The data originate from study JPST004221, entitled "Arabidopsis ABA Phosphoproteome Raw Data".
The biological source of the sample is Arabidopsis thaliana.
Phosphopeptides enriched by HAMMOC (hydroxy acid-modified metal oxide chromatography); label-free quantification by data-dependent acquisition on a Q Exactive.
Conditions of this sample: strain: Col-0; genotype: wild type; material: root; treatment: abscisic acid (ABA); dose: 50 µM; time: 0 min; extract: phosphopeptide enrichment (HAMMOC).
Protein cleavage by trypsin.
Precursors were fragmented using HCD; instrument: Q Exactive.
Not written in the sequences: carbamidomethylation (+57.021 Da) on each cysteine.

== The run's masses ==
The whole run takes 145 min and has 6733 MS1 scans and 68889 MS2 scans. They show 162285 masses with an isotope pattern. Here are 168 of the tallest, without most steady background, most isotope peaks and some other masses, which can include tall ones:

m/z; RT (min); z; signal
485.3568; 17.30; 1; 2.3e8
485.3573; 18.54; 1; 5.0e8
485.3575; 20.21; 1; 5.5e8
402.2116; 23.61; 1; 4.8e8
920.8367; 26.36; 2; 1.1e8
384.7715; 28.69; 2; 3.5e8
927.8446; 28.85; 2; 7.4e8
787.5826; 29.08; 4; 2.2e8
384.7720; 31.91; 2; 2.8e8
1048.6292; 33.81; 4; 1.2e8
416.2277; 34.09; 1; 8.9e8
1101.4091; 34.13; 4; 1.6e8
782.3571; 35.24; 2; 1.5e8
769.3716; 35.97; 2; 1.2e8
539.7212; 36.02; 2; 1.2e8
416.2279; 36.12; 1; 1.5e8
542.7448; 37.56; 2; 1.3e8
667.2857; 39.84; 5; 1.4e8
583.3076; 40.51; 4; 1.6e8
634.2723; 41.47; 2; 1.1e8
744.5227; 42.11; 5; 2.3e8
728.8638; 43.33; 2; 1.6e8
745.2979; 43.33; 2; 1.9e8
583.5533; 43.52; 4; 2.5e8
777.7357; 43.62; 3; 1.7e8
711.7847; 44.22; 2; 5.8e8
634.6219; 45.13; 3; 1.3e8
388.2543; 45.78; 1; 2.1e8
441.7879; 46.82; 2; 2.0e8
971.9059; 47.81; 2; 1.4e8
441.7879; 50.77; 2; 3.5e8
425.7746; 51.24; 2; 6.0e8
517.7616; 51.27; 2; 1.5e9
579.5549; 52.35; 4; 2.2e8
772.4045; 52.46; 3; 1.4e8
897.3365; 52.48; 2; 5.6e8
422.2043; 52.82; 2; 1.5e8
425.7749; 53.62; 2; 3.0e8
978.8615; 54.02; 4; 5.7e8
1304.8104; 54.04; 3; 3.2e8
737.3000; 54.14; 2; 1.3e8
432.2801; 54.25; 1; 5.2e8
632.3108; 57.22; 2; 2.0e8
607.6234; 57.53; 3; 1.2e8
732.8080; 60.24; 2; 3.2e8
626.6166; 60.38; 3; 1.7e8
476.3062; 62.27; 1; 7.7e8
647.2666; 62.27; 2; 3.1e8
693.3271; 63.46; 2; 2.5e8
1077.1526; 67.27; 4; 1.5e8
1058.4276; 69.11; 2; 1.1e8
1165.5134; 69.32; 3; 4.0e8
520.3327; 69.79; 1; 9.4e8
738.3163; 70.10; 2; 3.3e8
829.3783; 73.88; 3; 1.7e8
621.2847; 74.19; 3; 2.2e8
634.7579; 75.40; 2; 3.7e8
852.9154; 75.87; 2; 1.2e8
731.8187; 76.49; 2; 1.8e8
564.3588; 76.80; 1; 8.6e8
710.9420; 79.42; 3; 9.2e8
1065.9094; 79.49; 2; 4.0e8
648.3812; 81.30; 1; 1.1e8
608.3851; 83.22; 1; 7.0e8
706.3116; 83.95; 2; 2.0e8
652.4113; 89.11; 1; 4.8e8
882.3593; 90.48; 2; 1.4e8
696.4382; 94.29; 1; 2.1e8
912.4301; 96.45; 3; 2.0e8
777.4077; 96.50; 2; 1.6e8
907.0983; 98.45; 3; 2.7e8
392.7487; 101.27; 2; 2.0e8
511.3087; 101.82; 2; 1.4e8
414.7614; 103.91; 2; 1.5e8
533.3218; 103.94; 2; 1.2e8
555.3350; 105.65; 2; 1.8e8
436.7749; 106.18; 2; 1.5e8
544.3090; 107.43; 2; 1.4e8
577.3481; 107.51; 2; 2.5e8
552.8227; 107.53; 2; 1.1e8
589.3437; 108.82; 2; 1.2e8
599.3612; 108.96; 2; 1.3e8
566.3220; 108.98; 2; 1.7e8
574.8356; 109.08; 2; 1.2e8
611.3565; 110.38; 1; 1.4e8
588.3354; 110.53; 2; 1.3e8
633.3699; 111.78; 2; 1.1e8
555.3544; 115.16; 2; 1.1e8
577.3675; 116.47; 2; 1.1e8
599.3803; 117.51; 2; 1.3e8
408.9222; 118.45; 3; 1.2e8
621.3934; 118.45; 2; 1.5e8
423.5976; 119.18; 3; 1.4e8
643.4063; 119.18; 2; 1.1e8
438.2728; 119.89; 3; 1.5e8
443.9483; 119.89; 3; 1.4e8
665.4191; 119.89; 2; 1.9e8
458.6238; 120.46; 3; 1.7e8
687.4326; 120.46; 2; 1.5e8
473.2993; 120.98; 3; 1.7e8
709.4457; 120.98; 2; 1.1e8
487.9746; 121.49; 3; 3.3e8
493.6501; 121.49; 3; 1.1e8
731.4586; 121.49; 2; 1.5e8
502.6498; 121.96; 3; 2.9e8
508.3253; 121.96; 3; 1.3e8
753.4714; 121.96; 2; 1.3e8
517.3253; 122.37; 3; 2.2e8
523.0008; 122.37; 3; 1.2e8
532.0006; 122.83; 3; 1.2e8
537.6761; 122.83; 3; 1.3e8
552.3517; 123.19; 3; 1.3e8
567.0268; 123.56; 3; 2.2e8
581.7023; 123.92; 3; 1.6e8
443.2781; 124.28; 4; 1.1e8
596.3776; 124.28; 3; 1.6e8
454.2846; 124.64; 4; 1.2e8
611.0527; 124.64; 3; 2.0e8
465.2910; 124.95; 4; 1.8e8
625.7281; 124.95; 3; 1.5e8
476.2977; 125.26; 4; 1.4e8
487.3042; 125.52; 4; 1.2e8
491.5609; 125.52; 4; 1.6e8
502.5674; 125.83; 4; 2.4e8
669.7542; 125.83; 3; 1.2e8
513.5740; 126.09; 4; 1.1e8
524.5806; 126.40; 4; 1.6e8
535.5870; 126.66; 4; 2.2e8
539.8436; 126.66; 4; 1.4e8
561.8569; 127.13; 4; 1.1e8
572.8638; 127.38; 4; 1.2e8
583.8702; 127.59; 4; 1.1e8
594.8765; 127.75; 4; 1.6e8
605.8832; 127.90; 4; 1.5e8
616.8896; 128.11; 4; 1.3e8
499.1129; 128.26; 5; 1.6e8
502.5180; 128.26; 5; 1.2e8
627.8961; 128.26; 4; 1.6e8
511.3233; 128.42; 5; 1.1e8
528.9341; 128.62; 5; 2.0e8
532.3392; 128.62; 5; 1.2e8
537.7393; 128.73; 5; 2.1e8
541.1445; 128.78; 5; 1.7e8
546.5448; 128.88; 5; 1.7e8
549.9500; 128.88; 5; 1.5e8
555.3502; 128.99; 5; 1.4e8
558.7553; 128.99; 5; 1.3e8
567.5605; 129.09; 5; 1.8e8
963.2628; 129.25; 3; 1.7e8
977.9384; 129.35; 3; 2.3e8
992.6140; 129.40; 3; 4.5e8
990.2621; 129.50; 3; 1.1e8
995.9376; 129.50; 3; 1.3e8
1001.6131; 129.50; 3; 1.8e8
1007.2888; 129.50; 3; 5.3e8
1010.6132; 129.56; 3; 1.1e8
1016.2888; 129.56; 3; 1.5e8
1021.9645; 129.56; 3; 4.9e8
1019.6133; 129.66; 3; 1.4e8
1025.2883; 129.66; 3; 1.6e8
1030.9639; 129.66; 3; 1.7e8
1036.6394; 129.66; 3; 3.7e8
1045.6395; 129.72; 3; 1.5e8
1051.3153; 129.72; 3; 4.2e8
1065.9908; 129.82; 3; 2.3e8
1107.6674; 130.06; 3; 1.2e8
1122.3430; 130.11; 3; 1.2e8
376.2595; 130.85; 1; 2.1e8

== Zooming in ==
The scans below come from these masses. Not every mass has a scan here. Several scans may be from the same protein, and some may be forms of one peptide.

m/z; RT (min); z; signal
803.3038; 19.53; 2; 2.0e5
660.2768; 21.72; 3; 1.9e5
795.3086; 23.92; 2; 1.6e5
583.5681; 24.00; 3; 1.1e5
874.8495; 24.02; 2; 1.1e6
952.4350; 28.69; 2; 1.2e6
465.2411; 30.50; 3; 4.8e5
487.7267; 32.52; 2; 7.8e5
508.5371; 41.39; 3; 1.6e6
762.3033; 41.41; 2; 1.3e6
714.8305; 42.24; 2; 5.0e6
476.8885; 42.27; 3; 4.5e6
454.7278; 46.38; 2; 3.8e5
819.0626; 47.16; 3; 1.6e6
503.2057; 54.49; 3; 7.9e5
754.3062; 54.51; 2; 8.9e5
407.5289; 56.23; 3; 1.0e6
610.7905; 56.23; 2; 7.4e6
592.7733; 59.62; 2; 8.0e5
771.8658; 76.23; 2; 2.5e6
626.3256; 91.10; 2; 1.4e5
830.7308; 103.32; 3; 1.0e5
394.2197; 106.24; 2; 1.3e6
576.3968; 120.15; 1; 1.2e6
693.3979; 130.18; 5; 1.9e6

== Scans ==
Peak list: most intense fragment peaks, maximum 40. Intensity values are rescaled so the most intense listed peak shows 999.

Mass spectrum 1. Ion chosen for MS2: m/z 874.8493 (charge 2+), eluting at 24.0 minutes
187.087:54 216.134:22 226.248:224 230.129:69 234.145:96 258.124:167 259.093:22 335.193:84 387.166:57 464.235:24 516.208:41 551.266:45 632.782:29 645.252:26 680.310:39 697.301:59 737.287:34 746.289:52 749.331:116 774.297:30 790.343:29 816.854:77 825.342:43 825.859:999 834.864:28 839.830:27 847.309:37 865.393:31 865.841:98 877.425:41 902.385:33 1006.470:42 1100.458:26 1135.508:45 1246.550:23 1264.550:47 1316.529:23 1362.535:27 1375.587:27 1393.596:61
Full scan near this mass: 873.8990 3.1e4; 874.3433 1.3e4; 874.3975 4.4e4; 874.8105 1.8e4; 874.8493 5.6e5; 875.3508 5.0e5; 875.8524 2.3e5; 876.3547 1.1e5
Rank 1: AWEEEEKS(ph)ESETSK
Confidence: 0.99
From: Vacuolar protein sorting-associated protein 36 (VPS36, Q9FF81)
Fragment annotation: prec-H3PO4^2 at 825.859; b2 at 258.124; y7-H3PO4 at 749.331; prec-H2O^2 at 865.841; y2 at 234.145; y3 at 335.193; a2 at 230.129; y12-H3PO4 at 1393.596; y12-H3PO4^2 at 697.301; b3 at 387.166; y12^2 at 746.289; y11-H3PO4 at 1264.550; y10-H3PO4 at 1135.508; y5 at 551.266; y9-H3PO4 at 1006.470; y8-H3PO4 at 877.425; b4 at 516.208; y6 at 680.310; y7 at 847.309; y12-H2O^2 at 737.287; b7 at 902.385; b6 at 774.297; y11-H3PO4^2 at 632.782; y13-H3PO4^2 at 790.343; y11 at 1362.535; b9-H3PO4 at 1100.458; b5 at 645.252; y4 at 464.235; b11-H3PO4 at 1316.529; int. EE at 259.093; y2-H2O at 216.134

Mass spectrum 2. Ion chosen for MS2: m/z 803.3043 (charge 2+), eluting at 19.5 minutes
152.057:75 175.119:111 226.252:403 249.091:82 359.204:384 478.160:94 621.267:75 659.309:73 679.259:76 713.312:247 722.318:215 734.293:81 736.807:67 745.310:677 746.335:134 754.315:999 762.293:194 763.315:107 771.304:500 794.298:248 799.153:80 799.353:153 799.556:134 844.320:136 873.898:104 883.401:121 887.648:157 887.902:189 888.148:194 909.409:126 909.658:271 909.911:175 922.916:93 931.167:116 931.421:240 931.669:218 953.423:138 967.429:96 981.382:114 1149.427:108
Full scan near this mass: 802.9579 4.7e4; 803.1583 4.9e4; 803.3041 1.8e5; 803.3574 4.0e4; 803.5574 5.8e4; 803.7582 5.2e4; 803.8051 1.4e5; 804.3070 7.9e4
Rank 1: TM(ox)NDFHSSGSS(ph)PSR
Confidence: 0.80
Next best: TM(ox)NDFHSS(ph)GSSPSR, probability 0.10; TM(ox)NDFHSSGS(ph)SPSR, probability 0.05
The site of the modification is ambiguous.
From: Serine/threonine-protein kinase ATG1b (ATG1B, F4JBP3)
Fragment annotation (best match): prec-H3PO4^2 at 754.315; prec-CH4SO^2 at 771.304; y3 at 359.204; prec-H2O^2 at 794.298; b6 at 762.293; y8 at 844.320; y8-H3PO4 at 746.335; y9-H3PO4 at 883.401; y9 at 981.382; y1 at 175.119; b11-H3PO4 at 1149.427; b4 at 478.160; b2 at 249.091; a6 at 734.293; y12^2 at 679.259; y7-H3PO4 at 659.309

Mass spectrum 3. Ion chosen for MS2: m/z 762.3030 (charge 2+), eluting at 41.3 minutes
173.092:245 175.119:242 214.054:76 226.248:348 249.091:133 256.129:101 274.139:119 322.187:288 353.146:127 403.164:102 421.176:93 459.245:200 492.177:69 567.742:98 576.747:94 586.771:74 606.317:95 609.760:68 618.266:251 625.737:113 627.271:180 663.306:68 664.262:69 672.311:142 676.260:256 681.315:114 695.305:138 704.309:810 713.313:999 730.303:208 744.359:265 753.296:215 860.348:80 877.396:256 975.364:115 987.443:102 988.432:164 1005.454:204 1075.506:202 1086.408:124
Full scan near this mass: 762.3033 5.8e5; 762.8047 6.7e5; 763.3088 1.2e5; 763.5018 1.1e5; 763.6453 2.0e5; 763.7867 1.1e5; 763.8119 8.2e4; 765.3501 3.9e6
Rank 1: TATM(ox)QDSS(ph)FHFR
Confidence: 0.55
Next best: TATM(ox)QDS(ph)SFHFR, probability 0.45
The site of the modification is ambiguous.
From: Vesicle-associated membrane protein 714 (VAMP714, Q9FMR5)
Fragment annotation (best match): prec-H3PO4^2 at 713.313; y2 at 322.187; y7-H3PO4 at 877.396; y10^2 at 676.260; b2 at 173.092; y1 at 175.119; prec-H2O^2 at 753.296; prec-CH4SO^2 at 730.303; y8-H3PO4 at 1005.454; y3 at 459.245; y10-H3PO4^2 at 627.271; int. TM(ox) at 249.091; y8-NH3 at 1086.408; b3 at 274.139; y7 at 975.364; y9^2 at 625.737; b4-H2O at 403.164; b3-H2O at 256.129; y4 at 606.317; y9-H3PO4^2 at 576.747; b4 at 421.176; y6 at 860.348; int. TM(ox)QD at 492.177; b6 at 664.262

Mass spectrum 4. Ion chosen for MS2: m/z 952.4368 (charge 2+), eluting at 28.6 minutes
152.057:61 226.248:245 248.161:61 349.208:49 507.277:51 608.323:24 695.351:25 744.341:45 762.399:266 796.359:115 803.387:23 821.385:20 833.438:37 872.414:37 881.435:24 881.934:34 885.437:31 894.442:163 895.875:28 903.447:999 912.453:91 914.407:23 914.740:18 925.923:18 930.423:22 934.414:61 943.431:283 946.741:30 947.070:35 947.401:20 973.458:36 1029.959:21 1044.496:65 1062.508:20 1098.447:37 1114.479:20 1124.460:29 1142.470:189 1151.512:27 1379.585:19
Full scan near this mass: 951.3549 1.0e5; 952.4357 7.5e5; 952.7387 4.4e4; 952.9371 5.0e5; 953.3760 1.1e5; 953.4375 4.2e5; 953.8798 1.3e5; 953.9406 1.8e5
Rank 1: STLDTERS(ph)TAPGTGTTTK
Confidence: 0.95
From: CASP-like protein 1D1 (At4g15610, Q9FE29)
Fragment annotation: prec-H3PO4^2 at 903.447; prec-H2O^2 at 943.431; y8 at 762.399; b10 at 1142.470; b10-H3PO4 at 1044.496; y2 at 248.161; y5 at 507.277; y3 at 349.208; y14^2 at 744.341; y9 at 833.438; b8-H3PO4 at 872.414; b9-H3PO4 at 973.458; b10-H2O at 1124.460; y14-H3PO4^2 at 695.351; y6 at 608.323; b7 at 803.387; a10 at 1114.479; b13-H2O at 1379.585

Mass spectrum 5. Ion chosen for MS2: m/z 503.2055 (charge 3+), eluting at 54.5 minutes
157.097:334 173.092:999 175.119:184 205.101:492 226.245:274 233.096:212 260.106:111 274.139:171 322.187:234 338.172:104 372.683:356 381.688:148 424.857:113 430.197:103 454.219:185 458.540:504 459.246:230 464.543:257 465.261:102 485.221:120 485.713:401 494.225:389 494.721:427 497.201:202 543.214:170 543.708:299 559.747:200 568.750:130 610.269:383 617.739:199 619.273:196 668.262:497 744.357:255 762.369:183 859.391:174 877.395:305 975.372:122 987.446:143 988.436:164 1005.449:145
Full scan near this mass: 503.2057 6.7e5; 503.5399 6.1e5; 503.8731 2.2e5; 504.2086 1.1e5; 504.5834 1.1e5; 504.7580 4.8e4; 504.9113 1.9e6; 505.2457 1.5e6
Rank 1: TATMQDSS(ph)FHFR
Confidence: 0.90
Next best: TATMQDS(ph)SFHFR, probability 0.05
The site of the modification is ambiguous.
From: Vesicle-associated membrane protein 714 (VAMP714, Q9FMR5)
Fragment annotation (best match): b2 at 173.092; y10^2 at 668.262; int. TM-CO at 205.101; y7-H3PO4 at 877.395; y8-NH3^2 at 543.708; y2 at 322.187; y3 at 459.246; int. TM at 233.096; prec-H2O^3 at 497.201; y9^2 at 617.739; y10-H3PO4^2 at 619.273; y1 at 175.119; y6-H3PO4 at 762.369; b3 at 274.139; y8-H2O^2 at 543.214; y6-H3PO4^2 at 381.688; y8-H3PO4 at 1005.449; y9-H3PO4^2 at 568.750; y7 at 975.372; int. MQ at 260.106; y5-H3PO4^2 at 338.172

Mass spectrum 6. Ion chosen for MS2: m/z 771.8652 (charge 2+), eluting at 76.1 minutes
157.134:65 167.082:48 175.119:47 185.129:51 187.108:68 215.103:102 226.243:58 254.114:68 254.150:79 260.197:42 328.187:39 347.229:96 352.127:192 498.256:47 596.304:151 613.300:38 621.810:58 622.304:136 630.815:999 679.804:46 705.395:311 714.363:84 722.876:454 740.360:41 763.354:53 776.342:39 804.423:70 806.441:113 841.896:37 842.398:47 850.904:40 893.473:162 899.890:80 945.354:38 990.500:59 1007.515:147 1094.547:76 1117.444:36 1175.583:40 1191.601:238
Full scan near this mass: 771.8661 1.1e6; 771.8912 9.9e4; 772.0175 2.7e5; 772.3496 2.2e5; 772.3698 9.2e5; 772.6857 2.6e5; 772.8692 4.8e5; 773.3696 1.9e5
Rank 1: ALS(ph)PSNSTPNFSLK
Confidence: 0.99
From: Chromatin-remodeling ATPase INO80 (INO80, Q8RXS6)
Fragment annotation: y12-H3PO4^2 at 630.815; prec-H3PO4^2 at 722.876; y6 at 705.395; y11 at 1191.601; b3 at 352.127; y8 at 893.473; y11^2 at 596.304; y9 at 1007.515; y7 at 806.441; y3 at 347.229; b3-H3PO4 at 254.150; y10 at 1094.547; a2 at 157.134; prec-NH3^2 at 763.354; b2 at 185.129; y12^2 at 679.804; y2 at 260.197; b8-H3PO4 at 740.360

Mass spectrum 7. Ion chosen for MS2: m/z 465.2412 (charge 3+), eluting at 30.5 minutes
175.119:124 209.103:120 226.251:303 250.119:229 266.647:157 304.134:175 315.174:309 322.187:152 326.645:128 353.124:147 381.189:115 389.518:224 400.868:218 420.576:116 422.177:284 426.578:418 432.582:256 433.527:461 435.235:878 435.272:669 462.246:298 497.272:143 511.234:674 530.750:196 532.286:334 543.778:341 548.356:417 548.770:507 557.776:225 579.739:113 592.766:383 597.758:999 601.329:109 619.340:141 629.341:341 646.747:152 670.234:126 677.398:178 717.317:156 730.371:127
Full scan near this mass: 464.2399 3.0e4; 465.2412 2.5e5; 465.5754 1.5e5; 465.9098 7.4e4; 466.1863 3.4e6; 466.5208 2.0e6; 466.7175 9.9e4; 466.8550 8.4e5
Rank 1: HALLLES(ph)SSTKK
Confidence: 0.45
Next best: HALLLESSS(ph)TKK, probability 0.20; HALLLESS(ph)STKK, probability 0.15; HALLLESSST(ph)KK, probability 0.10
The site of the modification is ambiguous.
From: Uncharacterized protein (At3g23160, A0A384L5C3)
Fragment annotation (best match): b4 at 435.272; b5 at 548.356; prec-H3PO4^3 at 432.582; b6 at 677.398; y6 at 717.317; b3 at 322.187; y6-H3PO4 at 619.340; b2 at 209.103

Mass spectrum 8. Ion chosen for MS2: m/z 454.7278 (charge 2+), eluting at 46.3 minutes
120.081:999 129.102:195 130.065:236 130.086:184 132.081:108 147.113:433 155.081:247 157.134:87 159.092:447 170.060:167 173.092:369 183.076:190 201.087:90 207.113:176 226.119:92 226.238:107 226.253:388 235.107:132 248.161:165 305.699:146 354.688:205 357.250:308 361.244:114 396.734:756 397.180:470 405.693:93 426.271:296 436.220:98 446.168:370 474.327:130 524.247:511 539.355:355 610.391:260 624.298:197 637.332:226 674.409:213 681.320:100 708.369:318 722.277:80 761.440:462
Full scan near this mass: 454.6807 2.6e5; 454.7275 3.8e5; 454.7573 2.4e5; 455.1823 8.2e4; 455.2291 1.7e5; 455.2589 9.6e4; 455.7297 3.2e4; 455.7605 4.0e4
Rank 1: EAALS(ph)PLK
Confidence: 0.99
From: Serine/threonine-protein kinase ATG1b (ATG1B, F4JBP3)
Fragment annotation: y4 at 524.247; y1 at 147.113; a2 at 173.092; y5-H3PO4 at 539.355; y6 at 708.369; y3 at 357.250; y4-H3PO4 at 426.271; y6-H3PO4 at 610.391; y5 at 637.332; y6^2 at 354.688; y1-H2O at 129.102; b2-H2O at 183.076; y1-NH3 at 130.086; y6-H3PO4^2 at 305.699; b2 at 201.087

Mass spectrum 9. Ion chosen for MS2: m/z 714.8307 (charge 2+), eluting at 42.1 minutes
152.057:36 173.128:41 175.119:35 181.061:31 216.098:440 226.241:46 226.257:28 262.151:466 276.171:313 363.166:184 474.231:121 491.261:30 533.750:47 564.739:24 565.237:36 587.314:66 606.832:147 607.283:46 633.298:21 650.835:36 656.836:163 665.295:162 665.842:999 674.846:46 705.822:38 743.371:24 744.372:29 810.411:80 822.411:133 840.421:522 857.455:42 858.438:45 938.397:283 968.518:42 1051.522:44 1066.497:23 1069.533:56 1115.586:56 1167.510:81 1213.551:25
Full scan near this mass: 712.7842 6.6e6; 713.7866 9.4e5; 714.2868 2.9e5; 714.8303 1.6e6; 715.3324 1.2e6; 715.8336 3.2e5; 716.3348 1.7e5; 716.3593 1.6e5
Rank 1: SQFKPSS(ph)LPDSR
Confidence: 0.50
Next best: SQFKPS(ph)SLPDSR, probability 0.45
The site of the modification is ambiguous.
From: Serine/threonine-protein kinase ATG1b (ATG1B, F4JBP3)
Fragment annotation (best match): prec-H3PO4^2 at 665.842; y8-H3PO4 at 840.421; y2 at 262.151; b2 at 216.098; int. FK at 276.171; y8 at 938.397; b3 at 363.166; y4 at 474.231; b10 at 1167.510; y5 at 587.314; y10-H3PO4 at 1115.586; b10-H3PO4 at 1069.533; y9^2 at 533.750; y10^2 at 607.283; b8-H3PO4 at 857.455; y9-H3PO4 at 968.518; prec-H2O^2 at 705.822; y1 at 175.119; b4 at 491.261; b7-H3PO4 at 744.372; y10 at 1213.551; y7-H3PO4 at 743.371; y9 at 1066.497

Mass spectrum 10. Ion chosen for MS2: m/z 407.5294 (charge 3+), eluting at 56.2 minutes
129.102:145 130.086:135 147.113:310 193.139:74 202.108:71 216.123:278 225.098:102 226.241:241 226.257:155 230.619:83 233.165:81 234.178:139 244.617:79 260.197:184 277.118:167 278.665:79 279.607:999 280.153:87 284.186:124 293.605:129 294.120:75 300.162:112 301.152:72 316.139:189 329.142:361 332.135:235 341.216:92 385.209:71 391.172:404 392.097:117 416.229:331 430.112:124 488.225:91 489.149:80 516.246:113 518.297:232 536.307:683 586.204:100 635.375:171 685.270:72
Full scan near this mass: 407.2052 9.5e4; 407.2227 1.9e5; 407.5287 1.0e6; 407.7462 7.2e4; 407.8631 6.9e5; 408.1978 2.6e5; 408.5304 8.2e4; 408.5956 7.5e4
Rank 1: SHS(ph)PPVEFIK
Confidence: 0.98
From: Serine/threonine-protein kinase ATG1b (ATG1B, F4JBP3)
Fragment annotation: y4 at 536.307; b4-H3PO4 at 391.172; y1 at 147.113; y4-H2O at 518.297; y2 at 260.197; y5 at 635.375; int. EF at 277.118; y1-H2O at 129.102; y1-NH3 at 130.086; b5^2 at 293.605; b3 at 392.097; b2 at 225.098; b5 at 586.204; b5-H3PO4 at 488.225; b4 at 489.149; b5-H3PO4^2 at 244.617; b3-H3PO4 at 294.120; b6 at 685.270

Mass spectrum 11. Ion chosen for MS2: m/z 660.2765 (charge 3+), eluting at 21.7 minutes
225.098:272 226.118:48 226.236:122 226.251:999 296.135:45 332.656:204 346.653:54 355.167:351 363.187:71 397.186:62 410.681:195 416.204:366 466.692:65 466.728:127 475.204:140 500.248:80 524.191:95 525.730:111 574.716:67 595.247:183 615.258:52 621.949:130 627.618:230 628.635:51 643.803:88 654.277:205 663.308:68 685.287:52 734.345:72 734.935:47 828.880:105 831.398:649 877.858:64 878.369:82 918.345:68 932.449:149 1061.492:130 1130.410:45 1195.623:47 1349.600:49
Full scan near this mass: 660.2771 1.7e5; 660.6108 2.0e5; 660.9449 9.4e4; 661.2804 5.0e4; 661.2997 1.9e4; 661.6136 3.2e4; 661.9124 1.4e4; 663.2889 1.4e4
Rank 1: SHATES(ph)PQETPAYHSEK
Confidence: 0.95
From: Suppressor of RPS4-RLD 1 (SRFR1, F4JS25)
Fragment annotation: y7 at 831.398; y7^2 at 416.204; b2 at 225.098; prec-H3PO4^3 at 627.618; prec-H2O^3 at 654.277; b8-H3PO4^2 at 410.681; b6-H3PO4 at 595.247; y8 at 932.449; b9-H3PO4^2 at 475.204; y9 at 1061.492; y8^2 at 466.728; b10-H3PO4^2 at 525.730; y15-H3PO4^2 at 828.880; b9^2 at 524.191; y11^2 at 643.803; y4 at 500.248; y6 at 734.345; y3 at 363.187; b8 at 918.345; y5 at 663.308; b10^2 at 574.716; y15^2 at 877.858; b4 at 397.186; b7-H3PO4^2 at 346.653; int. PQ at 226.118; b3 at 296.135; b10-H2O at 1130.410

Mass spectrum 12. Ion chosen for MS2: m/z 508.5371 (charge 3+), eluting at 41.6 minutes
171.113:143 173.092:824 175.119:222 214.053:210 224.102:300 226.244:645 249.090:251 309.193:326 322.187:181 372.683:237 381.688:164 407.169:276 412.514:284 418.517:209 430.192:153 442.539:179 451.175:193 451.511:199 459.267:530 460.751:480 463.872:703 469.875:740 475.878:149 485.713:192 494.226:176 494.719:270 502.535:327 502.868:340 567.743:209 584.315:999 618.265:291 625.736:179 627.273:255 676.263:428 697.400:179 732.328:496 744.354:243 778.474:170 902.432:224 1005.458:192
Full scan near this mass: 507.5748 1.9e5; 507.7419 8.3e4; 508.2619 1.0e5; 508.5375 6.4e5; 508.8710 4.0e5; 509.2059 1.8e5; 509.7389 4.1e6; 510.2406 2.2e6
Against scan 5, the neutral mass is about 15.99 Da heavier. Recurring here: that scan's b2, y1 and y2. Shifted by that mass, divided by the ion's charge: scan 5's y9^2 to 625.736, y10^2 to 676.263.
Rank 1: TATM(ox)QDS(ph)SFHFR
Confidence: 0.50
Next best: TATM(ox)QDSS(ph)FHFR, probability 0.45
The site of the modification is ambiguous.
From: Vesicle-associated membrane protein 714 (VAMP714, Q9FMR5)
Fragment annotation (best match): b2 at 173.092; y10^2 at 676.263; prec-NH3^3 at 502.868; prec-H2O^3 at 502.535; y10-H3PO4^2 at 627.273; y1 at 175.119; y10^3 iso1 at 451.511; y10^3 at 451.175; y8-H3PO4 at 1005.458; y2 at 322.187; y9^2 at 625.736; y6-H3PO4^2 at 381.688; prec-H3PO4^3 at 475.878

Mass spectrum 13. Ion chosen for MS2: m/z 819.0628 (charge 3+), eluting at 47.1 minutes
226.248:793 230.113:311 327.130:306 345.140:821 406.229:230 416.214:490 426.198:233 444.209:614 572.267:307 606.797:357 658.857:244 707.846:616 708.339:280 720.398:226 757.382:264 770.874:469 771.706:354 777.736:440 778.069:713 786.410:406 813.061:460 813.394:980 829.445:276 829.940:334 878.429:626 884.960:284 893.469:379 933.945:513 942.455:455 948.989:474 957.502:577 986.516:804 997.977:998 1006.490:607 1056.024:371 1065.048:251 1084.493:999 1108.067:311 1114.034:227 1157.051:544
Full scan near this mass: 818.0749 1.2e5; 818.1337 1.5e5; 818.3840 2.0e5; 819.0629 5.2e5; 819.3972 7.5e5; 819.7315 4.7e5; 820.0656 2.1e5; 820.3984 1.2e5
Rank 1: AASDVQQNQVTTKPSVS(ph)VESTAK
Confidence: 0.80
Next best: AASDVQQNQVTTKPS(ph)VSVESTAK, probability 0.15
The site of the modification is ambiguous.
From: Protein HIRA (HIRA, Q9LXN4)
Fragment annotation (best match): y10 at 1084.493; y18-NH3^2 at 997.977; prec-NH3^3 at 813.394; b4 at 345.140; y10-H3PO4 at 986.516; y16^2 at 878.429; y13^2 at 707.846; b5 at 444.209; y18^2 at 1006.490; y18-H3PO4^2 at 957.502; y21^2 at 1157.051; y17-NH3^2 at 933.945; a5 at 416.214; prec-H2O^3 at 813.061; y17^2 at 942.455; prec-H3PO4^3 at 786.410; y17-H3PO4^2 at 893.469; y19^2 at 1056.024; y11^2 at 606.797; y21^3 at 771.706; y16-H3PO4^2 iso1 at 829.940; y21-H3PO4^2 at 1108.067; b3 at 230.113; b6 at 572.267; b4-H2O at 327.130; y16-H3PO4^2 at 829.445; y14^2 at 757.382; y13-H3PO4^2 at 658.857; b5-H2O at 426.198; y4 at 406.229

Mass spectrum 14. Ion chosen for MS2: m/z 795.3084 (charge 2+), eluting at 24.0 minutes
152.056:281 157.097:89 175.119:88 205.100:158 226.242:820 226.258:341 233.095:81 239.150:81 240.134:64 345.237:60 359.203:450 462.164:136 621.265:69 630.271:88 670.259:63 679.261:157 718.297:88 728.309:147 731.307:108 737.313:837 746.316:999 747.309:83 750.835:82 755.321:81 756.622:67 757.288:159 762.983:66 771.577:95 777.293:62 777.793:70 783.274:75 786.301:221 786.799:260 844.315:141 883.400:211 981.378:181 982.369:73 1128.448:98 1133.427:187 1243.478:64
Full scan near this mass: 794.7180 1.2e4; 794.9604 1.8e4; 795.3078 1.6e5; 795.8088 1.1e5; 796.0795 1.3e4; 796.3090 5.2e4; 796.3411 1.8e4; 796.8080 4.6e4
Rank 1: TMNDFHSSGSS(ph)PSR
Confidence: 0.95
From: Serine/threonine-protein kinase ATG1b (ATG1B, F4JBP3)
Fragment annotation: prec-H3PO4^2 at 746.316; y3 at 359.203; prec-NH3^2 at 786.799; prec-H2O^2 at 786.301; y9-H3PO4 at 883.400; b11-H3PO4 at 1133.427; y9 at 981.378; y7 at 757.288; a2 at 205.100; y12^2 at 679.261; y8 at 844.315; b4 at 462.164; y10 at 1128.448; y1 at 175.119; y12-H3PO4^2 at 630.271; b2 at 233.095; y11 at 1243.478; y6 at 670.259

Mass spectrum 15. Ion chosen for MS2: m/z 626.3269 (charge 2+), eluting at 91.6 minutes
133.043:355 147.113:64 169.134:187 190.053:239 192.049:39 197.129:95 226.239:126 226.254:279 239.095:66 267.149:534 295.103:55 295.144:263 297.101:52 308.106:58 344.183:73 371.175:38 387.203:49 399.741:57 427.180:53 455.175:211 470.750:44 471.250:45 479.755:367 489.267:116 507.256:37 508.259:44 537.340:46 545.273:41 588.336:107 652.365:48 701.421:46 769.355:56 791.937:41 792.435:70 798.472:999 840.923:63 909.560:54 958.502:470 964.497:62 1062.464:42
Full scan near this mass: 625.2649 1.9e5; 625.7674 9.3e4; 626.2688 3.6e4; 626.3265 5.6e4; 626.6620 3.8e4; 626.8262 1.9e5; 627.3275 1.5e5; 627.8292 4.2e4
Rank 1: unidentified

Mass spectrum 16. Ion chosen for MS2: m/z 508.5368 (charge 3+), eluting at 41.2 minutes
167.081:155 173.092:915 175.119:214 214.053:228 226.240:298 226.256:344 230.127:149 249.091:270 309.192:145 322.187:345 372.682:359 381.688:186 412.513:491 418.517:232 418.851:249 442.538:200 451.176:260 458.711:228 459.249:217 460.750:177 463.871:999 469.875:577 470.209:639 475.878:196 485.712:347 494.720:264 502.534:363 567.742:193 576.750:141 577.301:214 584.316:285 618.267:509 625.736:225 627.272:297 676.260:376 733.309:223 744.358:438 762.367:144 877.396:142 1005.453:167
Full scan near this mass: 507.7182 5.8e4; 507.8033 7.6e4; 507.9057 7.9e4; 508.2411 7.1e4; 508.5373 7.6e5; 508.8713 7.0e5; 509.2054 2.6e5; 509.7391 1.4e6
Relative to scan 5, the neutral mass is about 15.99 Da heavier. Shared peaks include that scan's b2, y1, y2 and y3. Moved by the same mass, divided by the ion's charge: scan 5's y9^2 to 625.736, y10^2 to 676.260.
Rank 1: TATM(ox)QDS(ph)SFHFR
Confidence: 0.55
Next best: TATM(ox)QDSS(ph)FHFR, probability 0.40
The site of the modification is ambiguous.
From: Vesicle-associated membrane protein 714 (VAMP714, Q9FMR5)
Fragment annotation (best match): b2 at 173.092; y10^2 at 676.260; prec-H2O^3 at 502.534; y2 at 322.187; y10-H3PO4^2 at 627.272; y10^3 at 451.176; y9^2 at 625.736; y3 at 459.249; y1 at 175.119; prec-H3PO4^3 at 475.878; y6-H3PO4^2 at 381.688; y8-H3PO4 at 1005.453; y3^2 at 230.127; y6-H3PO4 at 762.367; y7-H3PO4 at 877.396; y9-H3PO4^2 at 576.750

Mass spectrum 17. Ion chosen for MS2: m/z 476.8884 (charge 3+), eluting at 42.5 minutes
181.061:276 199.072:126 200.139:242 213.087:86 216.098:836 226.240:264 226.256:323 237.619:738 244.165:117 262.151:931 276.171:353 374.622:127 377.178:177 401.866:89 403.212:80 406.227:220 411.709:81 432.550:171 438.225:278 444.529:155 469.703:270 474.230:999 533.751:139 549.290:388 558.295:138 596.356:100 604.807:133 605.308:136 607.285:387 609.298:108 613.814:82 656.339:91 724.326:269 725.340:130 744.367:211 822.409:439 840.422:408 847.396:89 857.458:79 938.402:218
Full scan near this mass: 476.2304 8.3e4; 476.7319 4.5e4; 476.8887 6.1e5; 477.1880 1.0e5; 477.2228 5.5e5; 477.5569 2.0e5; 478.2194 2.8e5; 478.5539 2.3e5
Rank 1: SQFKPSS(ph)LPDSR
Confidence: 0.65
Next best: SQFKPS(ph)SLPDSR, probability 0.35
The site of the modification is ambiguous.
From: Serine/threonine-protein kinase ATG1b (ATG1B, F4JBP3)
Fragment annotation (best match): y4 at 474.230; y2 at 262.151; b2 at 216.098; y4^2 at 237.619; y8-H3PO4 at 840.422; y10^2 at 607.285; int. FK at 276.171; y8^2 at 469.703; y8 at 938.402; b7-H3PO4 at 744.367; y3 at 377.178; y9^2 at 533.751; y10-H3PO4^2 at 558.295; b2-NH3 at 199.072; y6-H3PO4 at 656.339; int. PD at 213.087; b8-H3PO4 at 857.458

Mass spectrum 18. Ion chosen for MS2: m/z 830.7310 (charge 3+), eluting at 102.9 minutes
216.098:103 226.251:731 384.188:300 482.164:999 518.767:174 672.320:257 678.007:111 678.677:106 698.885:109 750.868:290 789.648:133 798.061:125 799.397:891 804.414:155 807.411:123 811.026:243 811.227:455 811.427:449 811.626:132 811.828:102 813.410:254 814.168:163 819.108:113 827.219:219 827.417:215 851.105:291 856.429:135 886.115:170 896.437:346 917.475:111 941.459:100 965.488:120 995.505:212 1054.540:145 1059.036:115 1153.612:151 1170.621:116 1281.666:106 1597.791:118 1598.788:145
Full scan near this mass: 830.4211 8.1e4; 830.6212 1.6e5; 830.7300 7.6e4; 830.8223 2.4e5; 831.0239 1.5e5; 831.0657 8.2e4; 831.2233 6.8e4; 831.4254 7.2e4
Rank 1: DPSLSATPATLVQPSSNAATVPAGS(ph)A
Confidence: 0.90
From: Protein SAWADEE HOMEODOMAIN HOMOLOG 2 (SHH2, Q8RWJ7)
Fragment annotation: y5 at 482.164; y5-H3PO4 at 384.188; b7 at 672.320; b12 at 1153.612; b11 at 1054.540; b13 at 1281.666; y3-H3PO4 at 216.098; b10 at 941.459

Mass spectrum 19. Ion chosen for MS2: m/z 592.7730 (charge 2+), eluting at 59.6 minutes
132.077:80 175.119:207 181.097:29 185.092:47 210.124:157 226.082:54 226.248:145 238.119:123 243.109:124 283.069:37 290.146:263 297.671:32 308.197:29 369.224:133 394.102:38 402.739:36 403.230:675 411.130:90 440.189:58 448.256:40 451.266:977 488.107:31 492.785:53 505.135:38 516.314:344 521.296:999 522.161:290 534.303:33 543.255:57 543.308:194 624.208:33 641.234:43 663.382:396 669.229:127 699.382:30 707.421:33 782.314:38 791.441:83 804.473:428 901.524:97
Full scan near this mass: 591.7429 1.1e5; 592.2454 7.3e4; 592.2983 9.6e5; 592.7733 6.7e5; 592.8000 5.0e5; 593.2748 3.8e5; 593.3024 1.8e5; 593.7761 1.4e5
Rank 1: T(ph)VQMELIDR
Confidence: 0.30
Next best: other, probability 0.70
From: F-box protein At1g49990 (At1g49990, Q9LPM2), if the peptide is right
Fragment annotation: y3 at 403.230; y4 at 516.314; y2 at 290.146; y1 at 175.119; b5 at 669.229; a5 at 641.234; b6 at 782.314

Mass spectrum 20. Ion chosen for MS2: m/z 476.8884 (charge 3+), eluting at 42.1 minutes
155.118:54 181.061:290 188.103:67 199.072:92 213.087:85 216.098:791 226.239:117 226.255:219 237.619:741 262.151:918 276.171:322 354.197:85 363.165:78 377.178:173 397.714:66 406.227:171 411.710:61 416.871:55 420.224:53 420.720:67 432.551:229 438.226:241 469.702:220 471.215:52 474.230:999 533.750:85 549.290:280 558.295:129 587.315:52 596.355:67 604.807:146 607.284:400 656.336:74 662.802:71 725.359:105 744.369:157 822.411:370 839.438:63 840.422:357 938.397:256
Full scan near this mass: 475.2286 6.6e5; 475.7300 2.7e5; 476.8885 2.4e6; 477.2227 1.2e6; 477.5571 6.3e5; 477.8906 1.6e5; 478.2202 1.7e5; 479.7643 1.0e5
Rank 1: SQFKPSS(ph)LPDSR
Confidence: 0.65
Next best: SQFKPS(ph)SLPDSR, probability 0.30
The site of the modification is ambiguous.
From: Serine/threonine-protein kinase ATG1b (ATG1B, F4JBP3)
Fragment annotation (best match): y4 at 474.230; y2 at 262.151; b2 at 216.098; y4^2 at 237.619; y10^2 at 607.284; y8-H3PO4 at 840.422; int. FK at 276.171; y8 at 938.397; y8^2 at 469.702; y3 at 377.178; b7-H3PO4 at 744.369; y10-H3PO4^2 at 558.295; b2-NH3 at 199.072; int. PD at 213.087; y9^2 at 533.750; b3 at 363.165; y6-H3PO4 at 656.336; y11-NH3^2 at 662.802; a2 at 188.103; y5 at 587.315; prec-NH3^3 at 471.215

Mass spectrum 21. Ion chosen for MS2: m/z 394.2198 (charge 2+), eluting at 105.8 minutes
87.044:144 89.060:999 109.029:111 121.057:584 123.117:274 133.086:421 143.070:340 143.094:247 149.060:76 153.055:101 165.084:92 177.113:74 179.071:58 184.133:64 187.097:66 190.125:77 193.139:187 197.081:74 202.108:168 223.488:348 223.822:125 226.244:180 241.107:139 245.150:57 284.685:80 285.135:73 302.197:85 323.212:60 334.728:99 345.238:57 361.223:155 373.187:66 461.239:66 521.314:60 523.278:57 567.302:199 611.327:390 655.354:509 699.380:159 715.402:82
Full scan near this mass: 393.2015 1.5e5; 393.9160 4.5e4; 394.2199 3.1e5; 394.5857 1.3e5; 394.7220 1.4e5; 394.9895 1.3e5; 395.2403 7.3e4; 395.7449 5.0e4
Rank 1: no reliable match

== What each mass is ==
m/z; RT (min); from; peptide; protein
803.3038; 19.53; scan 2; TM(ox)NDFHSSGSS(ph)PSR (site uncertain); ATG1B
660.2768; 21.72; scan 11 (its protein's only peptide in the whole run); SHATES(ph)PQETPAYHSEK; SRFR1 (rests on one peptide)
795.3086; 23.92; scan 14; TMNDFHSSGSS(ph)PSR; ATG1B
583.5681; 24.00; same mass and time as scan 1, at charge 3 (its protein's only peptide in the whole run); AWEEEEKS(ph)ESETSK; VPS36 (rests on one peptide)
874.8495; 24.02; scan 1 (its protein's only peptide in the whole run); AWEEEEKS(ph)ESETSK; VPS36 (rests on one peptide)
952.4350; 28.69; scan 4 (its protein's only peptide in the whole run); STLDTERS(ph)TAPGTGTTTK; At4g15610 (rests on one peptide)
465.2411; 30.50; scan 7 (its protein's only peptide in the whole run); HALLLES(ph)SSTKK (site uncertain); Uncharacterized protein (A0A384L5C3) (rests on one peptide)
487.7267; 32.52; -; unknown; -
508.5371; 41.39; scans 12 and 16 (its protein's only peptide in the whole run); TATM(ox)QDS(ph)SFHFR (site uncertain); VAMP714 (rests on one peptide)
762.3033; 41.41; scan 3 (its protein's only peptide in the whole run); TATM(ox)QDSS(ph)FHFR (site uncertain); VAMP714 (rests on one peptide)
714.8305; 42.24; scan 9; SQFKPSS(ph)LPDSR (site uncertain); ATG1B
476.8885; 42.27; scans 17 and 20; SQFKPSS(ph)LPDSR (site uncertain); ATG1B
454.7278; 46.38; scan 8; EAALS(ph)PLK; ATG1B
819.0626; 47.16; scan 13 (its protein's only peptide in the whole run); AASDVQQNQVTTKPSVS(ph)VESTAK (site uncertain); HIRA (rests on one peptide)
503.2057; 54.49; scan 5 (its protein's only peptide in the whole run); TATMQDSS(ph)FHFR (site uncertain); VAMP714 (rests on one peptide)
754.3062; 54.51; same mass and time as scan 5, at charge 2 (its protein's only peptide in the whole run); TATMQDSS(ph)FHFR (site uncertain); VAMP714 (rests on one peptide)
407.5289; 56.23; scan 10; SHS(ph)PPVEFIK; ATG1B
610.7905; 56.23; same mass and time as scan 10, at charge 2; SHS(ph)PPVEFIK; ATG1B
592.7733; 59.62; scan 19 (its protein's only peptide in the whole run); T(ph)VQMELIDR (only a guess); At1g49990, if the peptide is right (rests on one peptide)
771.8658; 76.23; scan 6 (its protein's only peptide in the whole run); ALS(ph)PSNSTPNFSLK; INO80 (rests on one peptide)
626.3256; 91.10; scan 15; unknown; -
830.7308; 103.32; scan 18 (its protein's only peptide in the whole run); DPSLSATPATLVQPSSNAATVPAGS(ph)A; SHH2 (rests on one peptide)
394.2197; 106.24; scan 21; unknown; -
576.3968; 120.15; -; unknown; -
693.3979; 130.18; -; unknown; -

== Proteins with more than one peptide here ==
- Scans 2, 8, 9, 10, 14, 17 and 20: 4 peptides of Serine/threonine-protein kinase ATG1b (ATG1B, F4JBP3). These scans cover residues 294-307, 354-361, 392-403 and 448-457 of its 711 residues.